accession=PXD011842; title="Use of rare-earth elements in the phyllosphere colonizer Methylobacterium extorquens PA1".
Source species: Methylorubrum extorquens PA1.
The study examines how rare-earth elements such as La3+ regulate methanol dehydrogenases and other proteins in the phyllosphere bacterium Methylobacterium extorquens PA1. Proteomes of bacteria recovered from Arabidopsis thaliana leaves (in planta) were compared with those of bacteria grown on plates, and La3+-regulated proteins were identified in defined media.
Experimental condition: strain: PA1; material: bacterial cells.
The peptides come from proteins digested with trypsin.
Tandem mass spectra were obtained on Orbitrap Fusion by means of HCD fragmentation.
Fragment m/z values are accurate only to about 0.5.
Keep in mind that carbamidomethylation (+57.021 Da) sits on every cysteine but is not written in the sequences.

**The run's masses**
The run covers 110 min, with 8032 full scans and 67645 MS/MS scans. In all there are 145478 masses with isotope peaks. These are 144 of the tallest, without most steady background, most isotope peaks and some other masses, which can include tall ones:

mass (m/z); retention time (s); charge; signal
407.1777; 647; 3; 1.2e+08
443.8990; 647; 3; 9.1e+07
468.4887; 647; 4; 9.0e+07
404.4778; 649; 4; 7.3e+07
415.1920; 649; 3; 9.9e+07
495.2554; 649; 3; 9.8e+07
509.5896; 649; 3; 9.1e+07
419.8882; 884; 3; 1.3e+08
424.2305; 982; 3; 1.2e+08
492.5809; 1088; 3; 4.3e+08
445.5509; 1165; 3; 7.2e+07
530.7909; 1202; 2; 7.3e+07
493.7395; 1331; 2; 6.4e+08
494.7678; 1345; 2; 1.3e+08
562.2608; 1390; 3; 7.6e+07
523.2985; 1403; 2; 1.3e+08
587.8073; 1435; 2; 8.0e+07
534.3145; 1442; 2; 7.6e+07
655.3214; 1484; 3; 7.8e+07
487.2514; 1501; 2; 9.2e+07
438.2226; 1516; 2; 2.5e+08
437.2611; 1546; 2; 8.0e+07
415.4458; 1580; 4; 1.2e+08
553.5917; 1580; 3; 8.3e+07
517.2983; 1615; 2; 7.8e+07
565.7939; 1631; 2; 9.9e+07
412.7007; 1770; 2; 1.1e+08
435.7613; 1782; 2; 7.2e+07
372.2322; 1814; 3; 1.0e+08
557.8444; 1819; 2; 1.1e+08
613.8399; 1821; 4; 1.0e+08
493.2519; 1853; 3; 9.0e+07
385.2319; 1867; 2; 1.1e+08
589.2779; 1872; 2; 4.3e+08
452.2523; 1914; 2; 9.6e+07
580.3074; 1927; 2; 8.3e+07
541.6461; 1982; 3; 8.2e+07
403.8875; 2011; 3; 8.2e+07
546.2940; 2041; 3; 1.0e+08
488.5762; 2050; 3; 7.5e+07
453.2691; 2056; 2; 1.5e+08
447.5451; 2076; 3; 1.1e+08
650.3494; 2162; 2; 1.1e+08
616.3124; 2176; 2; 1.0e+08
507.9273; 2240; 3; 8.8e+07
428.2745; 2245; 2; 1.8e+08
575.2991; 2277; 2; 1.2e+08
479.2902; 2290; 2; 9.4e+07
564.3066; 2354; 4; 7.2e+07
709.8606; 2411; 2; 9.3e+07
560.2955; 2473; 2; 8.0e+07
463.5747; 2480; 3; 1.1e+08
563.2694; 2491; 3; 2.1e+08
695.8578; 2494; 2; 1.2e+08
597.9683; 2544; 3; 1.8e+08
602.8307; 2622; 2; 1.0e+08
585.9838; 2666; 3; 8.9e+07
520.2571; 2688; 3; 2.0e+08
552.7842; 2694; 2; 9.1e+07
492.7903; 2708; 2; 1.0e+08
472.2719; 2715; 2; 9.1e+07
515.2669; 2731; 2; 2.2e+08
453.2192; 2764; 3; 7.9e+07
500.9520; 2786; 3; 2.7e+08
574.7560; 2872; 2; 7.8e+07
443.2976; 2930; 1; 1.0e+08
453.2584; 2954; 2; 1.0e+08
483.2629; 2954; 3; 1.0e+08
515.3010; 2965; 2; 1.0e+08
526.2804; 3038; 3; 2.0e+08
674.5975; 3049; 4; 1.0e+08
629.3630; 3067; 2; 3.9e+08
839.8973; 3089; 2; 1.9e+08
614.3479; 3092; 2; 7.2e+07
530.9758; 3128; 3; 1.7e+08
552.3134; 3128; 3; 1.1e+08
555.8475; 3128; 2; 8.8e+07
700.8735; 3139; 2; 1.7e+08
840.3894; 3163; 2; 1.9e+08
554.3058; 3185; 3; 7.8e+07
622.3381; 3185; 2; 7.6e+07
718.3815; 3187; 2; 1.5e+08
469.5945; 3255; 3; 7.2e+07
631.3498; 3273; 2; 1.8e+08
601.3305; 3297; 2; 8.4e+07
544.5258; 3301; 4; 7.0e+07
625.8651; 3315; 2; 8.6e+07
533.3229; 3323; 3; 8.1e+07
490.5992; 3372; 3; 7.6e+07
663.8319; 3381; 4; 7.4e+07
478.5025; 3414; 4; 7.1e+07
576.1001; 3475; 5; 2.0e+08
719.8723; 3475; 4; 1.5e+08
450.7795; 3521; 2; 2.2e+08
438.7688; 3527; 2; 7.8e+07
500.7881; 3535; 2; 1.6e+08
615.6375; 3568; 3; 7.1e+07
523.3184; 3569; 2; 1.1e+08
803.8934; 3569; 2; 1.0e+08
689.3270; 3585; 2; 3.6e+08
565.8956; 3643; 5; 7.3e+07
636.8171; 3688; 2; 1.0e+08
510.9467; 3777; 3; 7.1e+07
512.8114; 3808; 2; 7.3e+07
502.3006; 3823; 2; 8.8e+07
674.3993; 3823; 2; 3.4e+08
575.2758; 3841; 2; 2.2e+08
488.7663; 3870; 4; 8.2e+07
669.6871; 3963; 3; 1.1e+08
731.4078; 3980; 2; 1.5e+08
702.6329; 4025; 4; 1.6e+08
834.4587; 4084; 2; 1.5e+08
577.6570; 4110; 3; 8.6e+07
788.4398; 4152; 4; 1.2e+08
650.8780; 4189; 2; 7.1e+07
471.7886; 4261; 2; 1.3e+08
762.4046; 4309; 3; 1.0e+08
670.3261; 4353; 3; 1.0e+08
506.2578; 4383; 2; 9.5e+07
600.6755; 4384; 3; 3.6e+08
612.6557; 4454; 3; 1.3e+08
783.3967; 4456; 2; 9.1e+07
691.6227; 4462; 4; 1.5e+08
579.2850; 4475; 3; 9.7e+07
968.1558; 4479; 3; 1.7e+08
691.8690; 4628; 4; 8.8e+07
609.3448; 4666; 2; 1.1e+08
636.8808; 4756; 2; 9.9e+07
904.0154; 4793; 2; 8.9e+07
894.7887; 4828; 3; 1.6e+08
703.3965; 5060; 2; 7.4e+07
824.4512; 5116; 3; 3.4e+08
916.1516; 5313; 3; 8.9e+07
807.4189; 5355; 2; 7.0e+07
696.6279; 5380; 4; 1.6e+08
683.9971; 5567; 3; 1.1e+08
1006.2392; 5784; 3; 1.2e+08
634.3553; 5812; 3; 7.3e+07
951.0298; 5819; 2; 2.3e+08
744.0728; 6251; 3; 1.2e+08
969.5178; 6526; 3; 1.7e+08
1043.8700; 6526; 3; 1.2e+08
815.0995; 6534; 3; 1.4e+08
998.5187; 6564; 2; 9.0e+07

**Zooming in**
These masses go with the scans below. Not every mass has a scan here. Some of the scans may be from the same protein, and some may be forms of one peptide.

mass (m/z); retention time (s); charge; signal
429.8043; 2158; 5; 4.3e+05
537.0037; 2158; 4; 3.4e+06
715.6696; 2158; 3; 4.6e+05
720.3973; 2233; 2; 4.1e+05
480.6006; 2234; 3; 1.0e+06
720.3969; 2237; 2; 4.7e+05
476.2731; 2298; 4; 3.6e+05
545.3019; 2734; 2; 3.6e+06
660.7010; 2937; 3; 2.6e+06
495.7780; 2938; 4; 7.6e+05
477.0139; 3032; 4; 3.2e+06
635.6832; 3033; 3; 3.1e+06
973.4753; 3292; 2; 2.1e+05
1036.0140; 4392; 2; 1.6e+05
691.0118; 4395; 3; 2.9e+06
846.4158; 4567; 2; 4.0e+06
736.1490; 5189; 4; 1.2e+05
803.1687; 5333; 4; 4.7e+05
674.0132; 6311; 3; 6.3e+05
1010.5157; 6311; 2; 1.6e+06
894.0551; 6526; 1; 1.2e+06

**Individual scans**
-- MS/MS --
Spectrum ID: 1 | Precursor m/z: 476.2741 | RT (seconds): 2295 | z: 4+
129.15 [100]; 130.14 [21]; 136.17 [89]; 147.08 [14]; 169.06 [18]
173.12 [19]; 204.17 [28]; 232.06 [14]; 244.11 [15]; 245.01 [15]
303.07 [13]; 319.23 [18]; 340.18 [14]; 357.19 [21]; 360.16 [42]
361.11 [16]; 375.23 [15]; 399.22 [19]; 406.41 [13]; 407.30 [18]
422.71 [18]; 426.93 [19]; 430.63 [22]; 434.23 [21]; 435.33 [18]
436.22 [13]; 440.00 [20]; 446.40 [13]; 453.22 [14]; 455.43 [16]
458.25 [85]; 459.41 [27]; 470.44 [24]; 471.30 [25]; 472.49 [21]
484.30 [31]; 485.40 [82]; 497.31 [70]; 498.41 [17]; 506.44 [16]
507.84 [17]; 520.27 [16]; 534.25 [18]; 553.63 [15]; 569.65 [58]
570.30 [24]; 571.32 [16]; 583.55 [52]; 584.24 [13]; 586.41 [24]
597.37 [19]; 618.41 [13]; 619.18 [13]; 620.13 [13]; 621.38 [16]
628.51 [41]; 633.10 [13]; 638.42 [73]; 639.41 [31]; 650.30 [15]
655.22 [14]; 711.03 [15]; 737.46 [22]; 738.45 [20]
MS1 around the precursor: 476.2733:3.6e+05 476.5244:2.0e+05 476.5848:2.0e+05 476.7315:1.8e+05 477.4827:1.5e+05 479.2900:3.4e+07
Best match: VKEITGGKGVPVVYDGVGK
Chance of being right: 99%
Source protein: Alcohol dehydrogenase zinc-binding domain protein (Mchl_4272, B7L2K4, Methylorubrum extorquens)
Fragment matches: y(1)-H2O+ at 129.15, immonium Y at 136.17, y(1)+ at 147.08, y(2)+ at 204.17, b(3)+ at 357.19, y(4)+ at 360.16, b(4)+ at 470.44, b(10)++ at 485.40, b(11)++ or b(16)+++ at 534.25, b(12)++ at 583.55, b(6)+ at 628.51, b(13)++ at 633.10, y(6)+ at 638.42, y(6)+ isotope at 639.41, y(7)+ at 737.46

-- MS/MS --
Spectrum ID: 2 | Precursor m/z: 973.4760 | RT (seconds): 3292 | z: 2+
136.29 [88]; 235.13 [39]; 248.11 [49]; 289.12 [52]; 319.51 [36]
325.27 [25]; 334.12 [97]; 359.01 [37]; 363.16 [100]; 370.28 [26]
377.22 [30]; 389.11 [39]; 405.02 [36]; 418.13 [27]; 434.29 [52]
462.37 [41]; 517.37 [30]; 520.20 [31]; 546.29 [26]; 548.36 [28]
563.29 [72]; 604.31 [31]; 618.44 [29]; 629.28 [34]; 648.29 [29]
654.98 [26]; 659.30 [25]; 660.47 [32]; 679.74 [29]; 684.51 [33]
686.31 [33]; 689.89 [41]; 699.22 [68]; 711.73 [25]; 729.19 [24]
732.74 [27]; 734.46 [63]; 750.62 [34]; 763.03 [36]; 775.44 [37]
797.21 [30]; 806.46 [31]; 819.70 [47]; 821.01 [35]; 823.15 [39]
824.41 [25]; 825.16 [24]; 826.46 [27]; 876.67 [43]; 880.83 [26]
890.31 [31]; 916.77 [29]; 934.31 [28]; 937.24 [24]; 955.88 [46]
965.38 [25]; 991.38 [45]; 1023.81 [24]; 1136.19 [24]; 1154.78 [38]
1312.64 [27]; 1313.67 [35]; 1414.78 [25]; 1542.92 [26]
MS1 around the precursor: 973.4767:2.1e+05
Best match: VAYAGATGTYAEEVTVDTK
Chance of being right: 99%
Source protein: Alcohol dehydrogenase zinc-binding domain protein (Mchl_4272, B7L2K4, Methylorubrum extorquens)
Fragment matches: immonium Y at 136.29, y(2)+ at 248.11, b(3)+ at 334.12, y(3)+ at 363.16, a(4)+ at 377.22, b(4)+ at 405.02, y(4)+ or b(5)+ at 462.37, y(5)-NH3+ at 546.29, y(5)+ at 563.29, b(10)-H2O+ at 937.24, precursor-NH3++ at 965.38, y(9)+ at 991.38, y(10)+ at 1154.78, y(12)+ at 1312.64

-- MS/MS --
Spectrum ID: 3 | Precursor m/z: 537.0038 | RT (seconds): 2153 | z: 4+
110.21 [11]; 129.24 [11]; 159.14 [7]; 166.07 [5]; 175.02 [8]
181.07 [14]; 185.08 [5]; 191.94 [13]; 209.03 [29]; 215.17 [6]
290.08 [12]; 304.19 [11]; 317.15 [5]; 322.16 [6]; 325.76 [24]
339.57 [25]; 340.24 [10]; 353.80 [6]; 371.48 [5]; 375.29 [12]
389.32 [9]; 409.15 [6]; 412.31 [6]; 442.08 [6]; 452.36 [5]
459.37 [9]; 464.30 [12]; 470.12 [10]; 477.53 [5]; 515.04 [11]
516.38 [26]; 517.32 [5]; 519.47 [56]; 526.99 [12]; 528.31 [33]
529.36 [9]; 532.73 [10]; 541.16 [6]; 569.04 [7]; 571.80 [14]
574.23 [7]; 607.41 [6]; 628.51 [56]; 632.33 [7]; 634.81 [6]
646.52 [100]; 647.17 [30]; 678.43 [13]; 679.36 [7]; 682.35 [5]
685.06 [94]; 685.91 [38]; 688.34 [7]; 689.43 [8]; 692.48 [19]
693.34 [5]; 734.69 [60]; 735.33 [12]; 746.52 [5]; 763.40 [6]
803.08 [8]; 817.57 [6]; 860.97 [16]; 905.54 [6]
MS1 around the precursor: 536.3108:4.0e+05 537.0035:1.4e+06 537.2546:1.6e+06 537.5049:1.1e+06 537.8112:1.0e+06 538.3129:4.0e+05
Best match: AHGCDHVILYRDEDFAAR
Chance of being right: 99%
Source protein: Alcohol dehydrogenase zinc-binding domain protein (Mchl_4272, B7L2K4, Methylorubrum extorquens)
Fragment matches: immonium H at 110.21, y(3)++ at 159.14, y(1)+ at 175.02, a(2)+ at 181.07, b(2)+ at 209.03, y(3)+ at 317.15, b(6)++ at 339.57, b(7)++ at 389.32, y(7)++ at 412.31, y(4)+ at 464.30, precursor-H2O++++ at 532.73, b(5)+ at 541.16, y(9)++ at 571.80, y(10)++ at 628.51, y(16)+++ at 646.52, b(6)+ at 678.43, b(6)+ isotope at 679.36, y(11)++ at 685.06, y(12)++ at 734.69, y(13)++ at 803.08

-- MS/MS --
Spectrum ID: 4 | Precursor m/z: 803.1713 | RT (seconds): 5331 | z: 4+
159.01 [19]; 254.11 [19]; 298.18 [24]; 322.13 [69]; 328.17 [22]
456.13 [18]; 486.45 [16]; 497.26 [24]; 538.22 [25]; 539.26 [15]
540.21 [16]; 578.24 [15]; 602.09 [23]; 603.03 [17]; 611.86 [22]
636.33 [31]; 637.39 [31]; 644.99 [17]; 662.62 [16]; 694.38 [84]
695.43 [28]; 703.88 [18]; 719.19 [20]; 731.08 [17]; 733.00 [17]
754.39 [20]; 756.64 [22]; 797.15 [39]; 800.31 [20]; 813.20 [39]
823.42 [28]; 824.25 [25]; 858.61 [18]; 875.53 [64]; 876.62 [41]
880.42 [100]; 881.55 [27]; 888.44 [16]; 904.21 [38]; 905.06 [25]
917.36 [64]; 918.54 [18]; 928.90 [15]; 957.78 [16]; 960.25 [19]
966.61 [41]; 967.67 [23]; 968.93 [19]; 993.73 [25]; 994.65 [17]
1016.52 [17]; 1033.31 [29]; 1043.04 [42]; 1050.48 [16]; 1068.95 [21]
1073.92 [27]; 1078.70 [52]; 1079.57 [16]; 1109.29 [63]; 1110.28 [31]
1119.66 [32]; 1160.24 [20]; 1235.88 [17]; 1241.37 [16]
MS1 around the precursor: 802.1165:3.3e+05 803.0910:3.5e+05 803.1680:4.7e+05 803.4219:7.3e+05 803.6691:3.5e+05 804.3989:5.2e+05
Best match: SGAYKAPSLPFTLGKEGAGVVDALGEGVTDFR
Chance of being right: 99%
Source protein: Alcohol dehydrogenase zinc-binding domain protein (Mchl_4272, B7L2K4, Methylorubrum extorquens)
Fragment matches: b(5)++ at 254.11, y(2)+ at 322.13, y(9)++ at 497.26, y(4)+ at 538.22, b(6)+ at 578.24, y(5)+ at 637.39, b(20)+++ at 644.99, y(6)+ at 694.38, y(6)+ isotope at 695.43, y(7)+ at 823.42, b(9)+ at 875.53, b(9)+ isotope at 876.62, y(8)+ at 880.42, y(8)+ isotope at 881.55, b(18)++ at 888.44, b(19)++ at 917.36, b(20)++ at 966.61, b(22)++ at 1073.92, b(23)++ at 1109.29, y(22)++ or b(11)+ at 1119.66

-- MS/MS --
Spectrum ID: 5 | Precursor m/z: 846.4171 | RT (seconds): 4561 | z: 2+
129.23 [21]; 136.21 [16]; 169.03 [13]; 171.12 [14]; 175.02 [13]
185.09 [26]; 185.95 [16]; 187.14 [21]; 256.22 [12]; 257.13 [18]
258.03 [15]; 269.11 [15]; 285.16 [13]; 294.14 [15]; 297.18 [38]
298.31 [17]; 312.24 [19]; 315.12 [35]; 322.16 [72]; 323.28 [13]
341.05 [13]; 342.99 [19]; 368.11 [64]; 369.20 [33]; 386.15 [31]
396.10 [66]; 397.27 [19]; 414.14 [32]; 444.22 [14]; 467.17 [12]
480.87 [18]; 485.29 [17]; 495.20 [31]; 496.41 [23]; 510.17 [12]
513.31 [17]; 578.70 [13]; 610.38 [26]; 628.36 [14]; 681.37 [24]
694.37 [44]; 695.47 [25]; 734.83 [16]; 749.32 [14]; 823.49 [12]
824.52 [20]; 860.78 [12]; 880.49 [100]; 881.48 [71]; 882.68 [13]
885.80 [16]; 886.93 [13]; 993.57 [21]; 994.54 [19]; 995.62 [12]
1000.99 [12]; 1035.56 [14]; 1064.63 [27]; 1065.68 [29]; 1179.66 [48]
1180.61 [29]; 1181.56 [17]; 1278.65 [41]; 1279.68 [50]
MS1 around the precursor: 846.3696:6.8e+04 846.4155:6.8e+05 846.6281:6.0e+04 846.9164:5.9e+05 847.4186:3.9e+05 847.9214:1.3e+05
Relative to scan 4, the neutral mass is about 1517.84 Da lighter. The peaks in common include scan 4's y(2)+, y(6)+, y(7)+ and y(8)+.
Best match: EGAGVVDALGEGVTDFR
Chance of being right: 99%
Source protein: Alcohol dehydrogenase zinc-binding domain protein (Mchl_4272, B7L2K4, Methylorubrum extorquens)
Fragment matches: b(2)-H2O+ at 169.03, y(1)+ at 175.02, b(2)+ at 187.14, b(4)-H2O+ at 297.18, b(4)+ at 315.12, y(2)+ at 322.16, b(5)+ at 414.14, a(6)+ at 485.29, b(6)-H2O+ at 495.20, b(6)+ at 513.31, b(7)-H2O+ at 610.38, b(7)+ at 628.36, b(8)-H2O+ at 681.37, y(6)+ at 694.37, y(6)+ isotope at 695.47, y(7)+ at 823.49, y(8)+ at 880.49, y(8)+ isotope at 881.48, y(9)+ at 993.57, y(10)+ at 1064.63, y(11)+ at 1179.66, y(11)+ isotope at 1180.61, y(12)+ at 1278.65

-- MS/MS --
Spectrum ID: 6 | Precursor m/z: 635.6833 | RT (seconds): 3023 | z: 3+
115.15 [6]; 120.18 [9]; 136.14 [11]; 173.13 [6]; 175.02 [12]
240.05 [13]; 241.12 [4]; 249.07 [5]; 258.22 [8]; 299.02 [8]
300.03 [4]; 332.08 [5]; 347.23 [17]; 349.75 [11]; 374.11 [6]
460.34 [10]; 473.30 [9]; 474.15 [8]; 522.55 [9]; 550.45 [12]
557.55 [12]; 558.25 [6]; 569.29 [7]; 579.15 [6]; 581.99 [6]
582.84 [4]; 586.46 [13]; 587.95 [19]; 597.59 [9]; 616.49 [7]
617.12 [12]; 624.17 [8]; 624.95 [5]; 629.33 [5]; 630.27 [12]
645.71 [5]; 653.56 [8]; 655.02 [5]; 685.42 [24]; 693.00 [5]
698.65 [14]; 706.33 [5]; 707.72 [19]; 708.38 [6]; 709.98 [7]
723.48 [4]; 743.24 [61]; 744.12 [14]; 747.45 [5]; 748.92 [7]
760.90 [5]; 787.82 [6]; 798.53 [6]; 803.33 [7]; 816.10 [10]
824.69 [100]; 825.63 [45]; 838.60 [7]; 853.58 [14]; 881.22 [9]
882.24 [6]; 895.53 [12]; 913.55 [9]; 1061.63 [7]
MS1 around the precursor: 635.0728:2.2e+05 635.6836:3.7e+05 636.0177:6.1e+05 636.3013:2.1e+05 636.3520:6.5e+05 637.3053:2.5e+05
Best match: GSLYATRPTLFTHIATR
Chance of being right: 99%
Source protein: Alcohol dehydrogenase zinc-binding domain protein (Mchl_4272, B7L2K4, Methylorubrum extorquens)
Fragment matches: immonium F at 120.18, immonium Y at 136.14, y(1)+ at 175.02, b(3)-H2O+ at 240.05, b(3)+ at 258.22, y(3)+ at 347.23, y(6)++ at 349.75, y(4)+ at 460.34, y(15)+++ at 587.95, y(5)+ at 597.59, y(16)+++ at 617.12, b(12)++ at 655.02, y(6)+ or y(12)-H2O++ at 698.65, y(12)++ at 707.72, b(13)++ at 723.48, y(13)++ at 743.24, y(14)++ at 824.69, y(15)++ at 881.22

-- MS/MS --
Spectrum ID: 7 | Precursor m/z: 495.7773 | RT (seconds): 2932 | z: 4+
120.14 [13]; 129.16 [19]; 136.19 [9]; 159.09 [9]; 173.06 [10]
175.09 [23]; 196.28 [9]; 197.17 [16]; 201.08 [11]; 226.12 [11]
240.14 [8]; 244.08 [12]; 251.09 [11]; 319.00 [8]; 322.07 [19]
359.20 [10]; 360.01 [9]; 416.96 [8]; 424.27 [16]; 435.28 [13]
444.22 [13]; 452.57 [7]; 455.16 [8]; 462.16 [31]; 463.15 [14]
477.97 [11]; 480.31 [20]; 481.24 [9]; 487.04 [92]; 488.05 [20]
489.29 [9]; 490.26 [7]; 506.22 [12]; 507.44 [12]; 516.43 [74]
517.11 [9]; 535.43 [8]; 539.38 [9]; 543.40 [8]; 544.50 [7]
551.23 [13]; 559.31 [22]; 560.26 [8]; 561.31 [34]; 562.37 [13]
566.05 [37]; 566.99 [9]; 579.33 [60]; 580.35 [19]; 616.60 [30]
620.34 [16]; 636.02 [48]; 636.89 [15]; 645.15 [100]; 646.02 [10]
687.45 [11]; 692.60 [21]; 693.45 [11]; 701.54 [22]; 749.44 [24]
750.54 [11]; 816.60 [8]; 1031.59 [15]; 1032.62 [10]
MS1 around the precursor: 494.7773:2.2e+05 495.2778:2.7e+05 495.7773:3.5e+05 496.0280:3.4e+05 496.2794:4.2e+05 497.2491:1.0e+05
Best match: HLGATVIGTVGSAEKAELAR
Chance of being right: 99%
Source protein: Alcohol dehydrogenase zinc-binding domain protein (Mchl_4272, B7L2K4, Methylorubrum extorquens)
Fragment matches: y(1)+ at 175.09, b(2)+ at 251.09, y(3)+ at 359.20, y(8)++ at 444.22, b(5)-H2O+ or y(14)-H2O+++ at 462.16, b(5)+ at 480.31, y(10)-H2O++ at 507.44, y(10)++ at 516.43, y(5)+ at 559.31, y(5)+ isotope at 560.26, b(6)-H2O+ at 561.31, b(6)-H2O+ isotope at 562.37, y(11)++ at 566.05, b(6)+ at 579.33, b(6)+ isotope at 580.35, y(12)++ at 616.60, y(13)-H2O++ at 636.02, y(13)++ at 645.15, y(6)+ at 687.45, y(14)++ at 701.54, b(8)+ at 749.44, b(8)+ isotope at 750.54, y(7)+ at 816.60, y(10)+ at 1031.59, y(10)+ isotope at 1032.62

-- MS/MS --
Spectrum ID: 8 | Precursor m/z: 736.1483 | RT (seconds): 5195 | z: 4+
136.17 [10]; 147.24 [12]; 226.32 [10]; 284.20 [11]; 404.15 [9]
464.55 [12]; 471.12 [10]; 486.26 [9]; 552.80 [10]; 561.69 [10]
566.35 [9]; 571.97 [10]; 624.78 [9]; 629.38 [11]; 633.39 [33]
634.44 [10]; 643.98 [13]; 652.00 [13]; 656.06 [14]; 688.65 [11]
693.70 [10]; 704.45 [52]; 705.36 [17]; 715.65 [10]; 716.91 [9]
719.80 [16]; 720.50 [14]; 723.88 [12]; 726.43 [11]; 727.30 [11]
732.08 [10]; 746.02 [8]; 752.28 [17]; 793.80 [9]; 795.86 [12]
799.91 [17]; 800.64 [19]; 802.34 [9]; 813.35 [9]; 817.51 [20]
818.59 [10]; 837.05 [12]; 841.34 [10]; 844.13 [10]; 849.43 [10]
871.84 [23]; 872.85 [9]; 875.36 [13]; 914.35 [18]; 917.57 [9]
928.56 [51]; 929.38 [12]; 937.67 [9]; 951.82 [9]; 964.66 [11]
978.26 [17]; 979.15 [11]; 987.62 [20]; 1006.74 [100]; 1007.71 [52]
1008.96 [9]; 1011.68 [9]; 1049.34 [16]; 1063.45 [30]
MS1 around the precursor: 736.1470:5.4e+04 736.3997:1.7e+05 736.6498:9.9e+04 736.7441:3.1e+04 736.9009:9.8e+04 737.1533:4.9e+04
Best match: TYRVQPGDTILFHAAAGGVGLIATQWAK
Chance of being right: 98%
Source protein: Alcohol dehydrogenase zinc-binding domain protein (Mchl_4272, B7L2K4, Methylorubrum extorquens)
Fragment matches: immonium Y at 136.17, y(1)+ at 147.24, y(3)+ or b(3)-NH3+ at 404.15, b(10)++ at 566.35, y(5)+ at 633.39, y(5)+ isotope at 634.44, y(6)+ at 704.45, y(6)+ isotope at 705.36, b(14)++ at 800.64, y(7)+ at 817.51, y(7)+ isotope at 818.59, y(17)++ at 849.43, b(16)++ at 871.84, b(8)+ at 917.57, b(18)++ at 928.56, b(19)++ at 978.26, y(9)+ at 987.62, b(20)++ at 1006.74, b(21)++ at 1063.45

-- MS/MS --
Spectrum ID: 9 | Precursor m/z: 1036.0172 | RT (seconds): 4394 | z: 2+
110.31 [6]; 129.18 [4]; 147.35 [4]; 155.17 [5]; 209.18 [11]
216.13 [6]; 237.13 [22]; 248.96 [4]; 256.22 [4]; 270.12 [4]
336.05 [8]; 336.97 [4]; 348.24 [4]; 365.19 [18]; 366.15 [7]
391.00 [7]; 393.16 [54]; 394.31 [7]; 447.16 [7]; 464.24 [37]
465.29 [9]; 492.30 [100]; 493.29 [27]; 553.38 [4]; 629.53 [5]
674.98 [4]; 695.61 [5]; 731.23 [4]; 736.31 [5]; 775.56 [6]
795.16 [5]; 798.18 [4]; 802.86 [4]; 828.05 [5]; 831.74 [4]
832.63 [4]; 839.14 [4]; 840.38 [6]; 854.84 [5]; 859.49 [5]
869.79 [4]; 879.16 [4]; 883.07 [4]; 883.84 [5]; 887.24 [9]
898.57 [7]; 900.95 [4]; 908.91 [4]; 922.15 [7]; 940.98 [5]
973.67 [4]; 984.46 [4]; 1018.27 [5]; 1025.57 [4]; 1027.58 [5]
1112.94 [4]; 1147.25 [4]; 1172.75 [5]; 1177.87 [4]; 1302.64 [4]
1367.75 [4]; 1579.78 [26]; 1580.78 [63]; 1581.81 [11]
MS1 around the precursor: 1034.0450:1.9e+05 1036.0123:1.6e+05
Best match: GVVHVPDSISDETAAAMMLK
Chance of being right: 90%
Source protein: Alcohol dehydrogenase zinc-binding domain protein (Mchl_4272, B7L2K4, Methylorubrum extorquens)
Fragment matches: b(3)+ at 256.22, a(4)+ at 365.19, b(4)+ at 393.16, b(4)+ isotope at 394.31, a(5)+ at 464.24, b(5)+ at 492.30, b(5)+ isotope at 493.29, b(10)-H2O+ at 973.67, y(13)+ at 1367.75, y(15)+ at 1579.78

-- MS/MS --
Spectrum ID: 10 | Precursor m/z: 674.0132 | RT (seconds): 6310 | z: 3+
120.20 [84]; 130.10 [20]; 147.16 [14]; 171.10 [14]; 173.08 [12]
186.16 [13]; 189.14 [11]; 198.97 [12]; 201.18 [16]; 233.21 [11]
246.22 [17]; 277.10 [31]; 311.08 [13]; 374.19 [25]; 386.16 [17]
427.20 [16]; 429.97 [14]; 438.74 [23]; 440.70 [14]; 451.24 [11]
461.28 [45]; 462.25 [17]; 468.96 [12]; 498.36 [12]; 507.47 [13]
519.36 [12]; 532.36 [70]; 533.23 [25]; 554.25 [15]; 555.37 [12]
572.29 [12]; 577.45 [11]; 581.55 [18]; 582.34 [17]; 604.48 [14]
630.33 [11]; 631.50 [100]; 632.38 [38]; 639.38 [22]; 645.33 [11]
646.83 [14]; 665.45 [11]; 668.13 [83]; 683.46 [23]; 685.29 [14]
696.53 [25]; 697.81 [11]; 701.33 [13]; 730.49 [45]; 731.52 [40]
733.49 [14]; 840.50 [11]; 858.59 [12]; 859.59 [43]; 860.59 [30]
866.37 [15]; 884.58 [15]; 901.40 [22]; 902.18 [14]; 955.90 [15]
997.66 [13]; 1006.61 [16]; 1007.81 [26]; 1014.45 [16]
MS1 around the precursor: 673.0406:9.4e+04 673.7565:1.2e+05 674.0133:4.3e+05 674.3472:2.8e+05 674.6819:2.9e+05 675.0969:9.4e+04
Best match: ESLDANAAELFEVVASGAVK
Chance of being right: 99%
Source protein: Alcohol dehydrogenase zinc-binding domain protein (Mchl_4272, B7L2K4, Methylorubrum extorquens)
Fragment matches: immonium F at 120.20, y(1)-NH3+ at 130.10, y(1)+ at 147.16, a(2)+ at 189.14, y(2)+ at 246.22, y(4)+ at 374.19, b(4)-H2O+ at 427.20, y(5)+ at 461.28, y(5)+ isotope at 462.25, y(6)+ at 532.36, y(6)+ isotope at 533.23, b(11)-H2O++ at 572.29, b(11)++ at 581.55, b(6)+ at 630.33, y(7)+ at 631.50, y(7)+ isotope at 632.38, precursor-H2O+++ at 668.13, b(7)+ at 701.33, y(8)+ at 730.49, y(9)+ at 859.59, y(9)+ isotope at 860.59, b(9)+ at 901.40, y(10)+ at 1006.61, b(10)+ at 1014.45

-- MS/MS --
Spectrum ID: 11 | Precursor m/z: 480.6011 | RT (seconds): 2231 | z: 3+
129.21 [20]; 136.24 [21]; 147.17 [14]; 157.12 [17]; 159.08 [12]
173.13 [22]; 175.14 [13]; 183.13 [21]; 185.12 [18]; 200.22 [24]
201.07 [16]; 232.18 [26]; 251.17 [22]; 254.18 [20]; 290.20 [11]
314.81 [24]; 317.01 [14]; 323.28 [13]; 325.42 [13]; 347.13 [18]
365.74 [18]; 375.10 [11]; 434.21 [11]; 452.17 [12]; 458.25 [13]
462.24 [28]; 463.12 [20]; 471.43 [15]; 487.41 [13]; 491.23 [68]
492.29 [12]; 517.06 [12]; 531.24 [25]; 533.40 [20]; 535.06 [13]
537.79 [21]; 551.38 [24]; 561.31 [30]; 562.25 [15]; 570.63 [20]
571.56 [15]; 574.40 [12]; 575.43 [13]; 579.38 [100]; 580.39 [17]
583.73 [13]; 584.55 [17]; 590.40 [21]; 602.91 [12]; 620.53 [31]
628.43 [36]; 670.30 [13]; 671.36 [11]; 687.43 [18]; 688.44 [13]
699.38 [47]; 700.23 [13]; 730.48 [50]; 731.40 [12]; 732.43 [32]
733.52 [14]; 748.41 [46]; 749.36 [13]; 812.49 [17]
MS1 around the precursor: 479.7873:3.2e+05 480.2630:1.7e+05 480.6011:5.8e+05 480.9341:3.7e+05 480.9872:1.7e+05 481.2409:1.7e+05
Relative to scan 7, the neutral mass is about 540.30 Da lighter. Recurring here: scan 7's b(2)+ and b(6)+. Shifted by that mass: scan 7's y(6)+ to 147.17 (y(1)+ here), y(10)+ to 491.23 (y(5)+ here).
Best match: HLGATVIGTVGSAEK
Chance of being right: 99%
Source protein: Alcohol dehydrogenase zinc-binding domain protein (Mchl_4272, B7L2K4, Methylorubrum extorquens)
Fragment matches: y(1)+ at 147.17, b(2)+ at 251.17, b(3)-H2O+ or b(6)++ at 290.20, y(3)+ at 347.13, y(4)+ at 434.21, b(5)-H2O+ at 462.24, y(5)+ at 491.23, y(5)+ isotope at 492.29, y(11)++ at 531.24, a(6)+ at 551.38, b(6)-H2O+ at 561.31, b(6)-H2O+ isotope at 562.25, b(6)+ at 579.38, b(6)+ isotope at 580.39, y(6)+ at 590.40, y(8)+ at 748.41

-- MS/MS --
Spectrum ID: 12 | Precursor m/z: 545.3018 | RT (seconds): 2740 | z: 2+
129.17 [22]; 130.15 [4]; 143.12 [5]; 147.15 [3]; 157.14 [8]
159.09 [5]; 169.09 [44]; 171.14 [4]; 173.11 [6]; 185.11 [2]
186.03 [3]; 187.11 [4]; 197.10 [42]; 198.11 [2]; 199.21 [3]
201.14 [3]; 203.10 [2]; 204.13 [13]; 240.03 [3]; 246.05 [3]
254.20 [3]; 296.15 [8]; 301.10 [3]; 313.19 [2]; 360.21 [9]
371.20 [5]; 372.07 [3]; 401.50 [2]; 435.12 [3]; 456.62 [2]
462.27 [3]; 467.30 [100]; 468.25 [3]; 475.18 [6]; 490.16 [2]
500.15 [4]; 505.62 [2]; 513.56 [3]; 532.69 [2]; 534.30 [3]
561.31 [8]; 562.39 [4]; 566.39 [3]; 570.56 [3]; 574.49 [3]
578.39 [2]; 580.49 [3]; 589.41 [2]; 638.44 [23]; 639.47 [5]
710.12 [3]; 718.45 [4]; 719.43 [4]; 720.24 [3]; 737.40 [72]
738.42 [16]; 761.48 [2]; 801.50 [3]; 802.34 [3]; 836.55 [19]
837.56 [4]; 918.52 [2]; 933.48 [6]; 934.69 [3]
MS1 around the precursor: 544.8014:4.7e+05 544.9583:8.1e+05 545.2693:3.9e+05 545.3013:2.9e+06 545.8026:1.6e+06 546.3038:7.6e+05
Against scan 1, this peptide measures about 812.48 Da lighter. The peaks in common include scan 1's y(1)+, y(2)+, y(4)+, y(6)+ and y(7)+.
Best match: GVPVVYDGVGK
Chance of being right: 99%
Source protein: Alcohol dehydrogenase zinc-binding domain protein (Mchl_4272, B7L2K4, Methylorubrum extorquens)
Fragment matches: a(2)+ or y(1)-H2O+ at 129.17, y(1)+ at 147.15, b(2)+ at 157.14, y(2)-NH3+ at 187.11, y(2)+ at 204.13, b(3)+ at 254.20, y(4)+ at 360.21, y(9)++ at 467.30, y(5)+ at 475.18, y(6)+ at 638.44, y(6)+ isotope at 639.47, y(7)-H2O+ at 719.43, y(7)+ at 737.40, y(7)+ isotope at 738.42, y(8)+ at 836.55, y(8)+ isotope at 837.56, y(9)+ at 933.48

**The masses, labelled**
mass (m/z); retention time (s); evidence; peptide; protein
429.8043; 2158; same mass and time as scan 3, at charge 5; AHGCDHVILYRDEDFAAR; Alcohol dehydrogenase zinc-binding domain protein (B7L2K4)
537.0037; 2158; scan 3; AHGCDHVILYRDEDFAAR; Alcohol dehydrogenase zinc-binding domain protein (B7L2K4)
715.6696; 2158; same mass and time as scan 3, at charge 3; AHGCDHVILYRDEDFAAR; Alcohol dehydrogenase zinc-binding domain protein (B7L2K4)
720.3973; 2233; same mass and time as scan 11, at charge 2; HLGATVIGTVGSAEK; Alcohol dehydrogenase zinc-binding domain protein (B7L2K4)
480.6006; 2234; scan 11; HLGATVIGTVGSAEK; Alcohol dehydrogenase zinc-binding domain protein (B7L2K4)
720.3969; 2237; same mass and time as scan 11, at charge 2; HLGATVIGTVGSAEK; Alcohol dehydrogenase zinc-binding domain protein (B7L2K4)
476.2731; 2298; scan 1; VKEITGGKGVPVVYDGVGK; Alcohol dehydrogenase zinc-binding domain protein (B7L2K4)
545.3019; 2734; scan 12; GVPVVYDGVGK; Alcohol dehydrogenase zinc-binding domain protein (B7L2K4)
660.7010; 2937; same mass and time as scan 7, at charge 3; HLGATVIGTVGSAEKAELAR; Alcohol dehydrogenase zinc-binding domain protein (B7L2K4)
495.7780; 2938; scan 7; HLGATVIGTVGSAEKAELAR; Alcohol dehydrogenase zinc-binding domain protein (B7L2K4)
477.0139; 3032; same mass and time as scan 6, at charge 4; GSLYATRPTLFTHIATR; Alcohol dehydrogenase zinc-binding domain protein (B7L2K4)
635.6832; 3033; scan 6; GSLYATRPTLFTHIATR; Alcohol dehydrogenase zinc-binding domain protein (B7L2K4)
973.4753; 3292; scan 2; VAYAGATGTYAEEVTVDTK; Alcohol dehydrogenase zinc-binding domain protein (B7L2K4)
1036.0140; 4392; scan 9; GVVHVPDSISDETAAAMMLK; Alcohol dehydrogenase zinc-binding domain protein (B7L2K4)
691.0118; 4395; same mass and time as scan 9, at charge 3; GVVHVPDSISDETAAAMMLK; Alcohol dehydrogenase zinc-binding domain protein (B7L2K4)
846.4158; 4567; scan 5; EGAGVVDALGEGVTDFR; Alcohol dehydrogenase zinc-binding domain protein (B7L2K4)
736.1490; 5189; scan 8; TYRVQPGDTILFHAAAGGVGLIATQWAK; Alcohol dehydrogenase zinc-binding domain protein (B7L2K4)
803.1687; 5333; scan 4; SGAYKAPSLPFTLGKEGAGVVDALGEGVTDFR; Alcohol dehydrogenase zinc-binding domain protein (B7L2K4)
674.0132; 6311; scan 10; ESLDANAAELFEVVASGAVK; Alcohol dehydrogenase zinc-binding domain protein (B7L2K4)
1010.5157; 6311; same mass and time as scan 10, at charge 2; ESLDANAAELFEVVASGAVK; Alcohol dehydrogenase zinc-binding domain protein (B7L2K4)
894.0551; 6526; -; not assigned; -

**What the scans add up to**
- Scans 1, 2, 3, 4, 5, 6, 7, 8, 9, 10, 11 and 12: 12 peptides of Alcohol dehydrogenase zinc-binding domain protein (Mchl_4272, B7L2K4, Methylorubrum extorquens). These scans cover residues 48-79, 84-122, 133-217 and 255-291 of its 323 residues.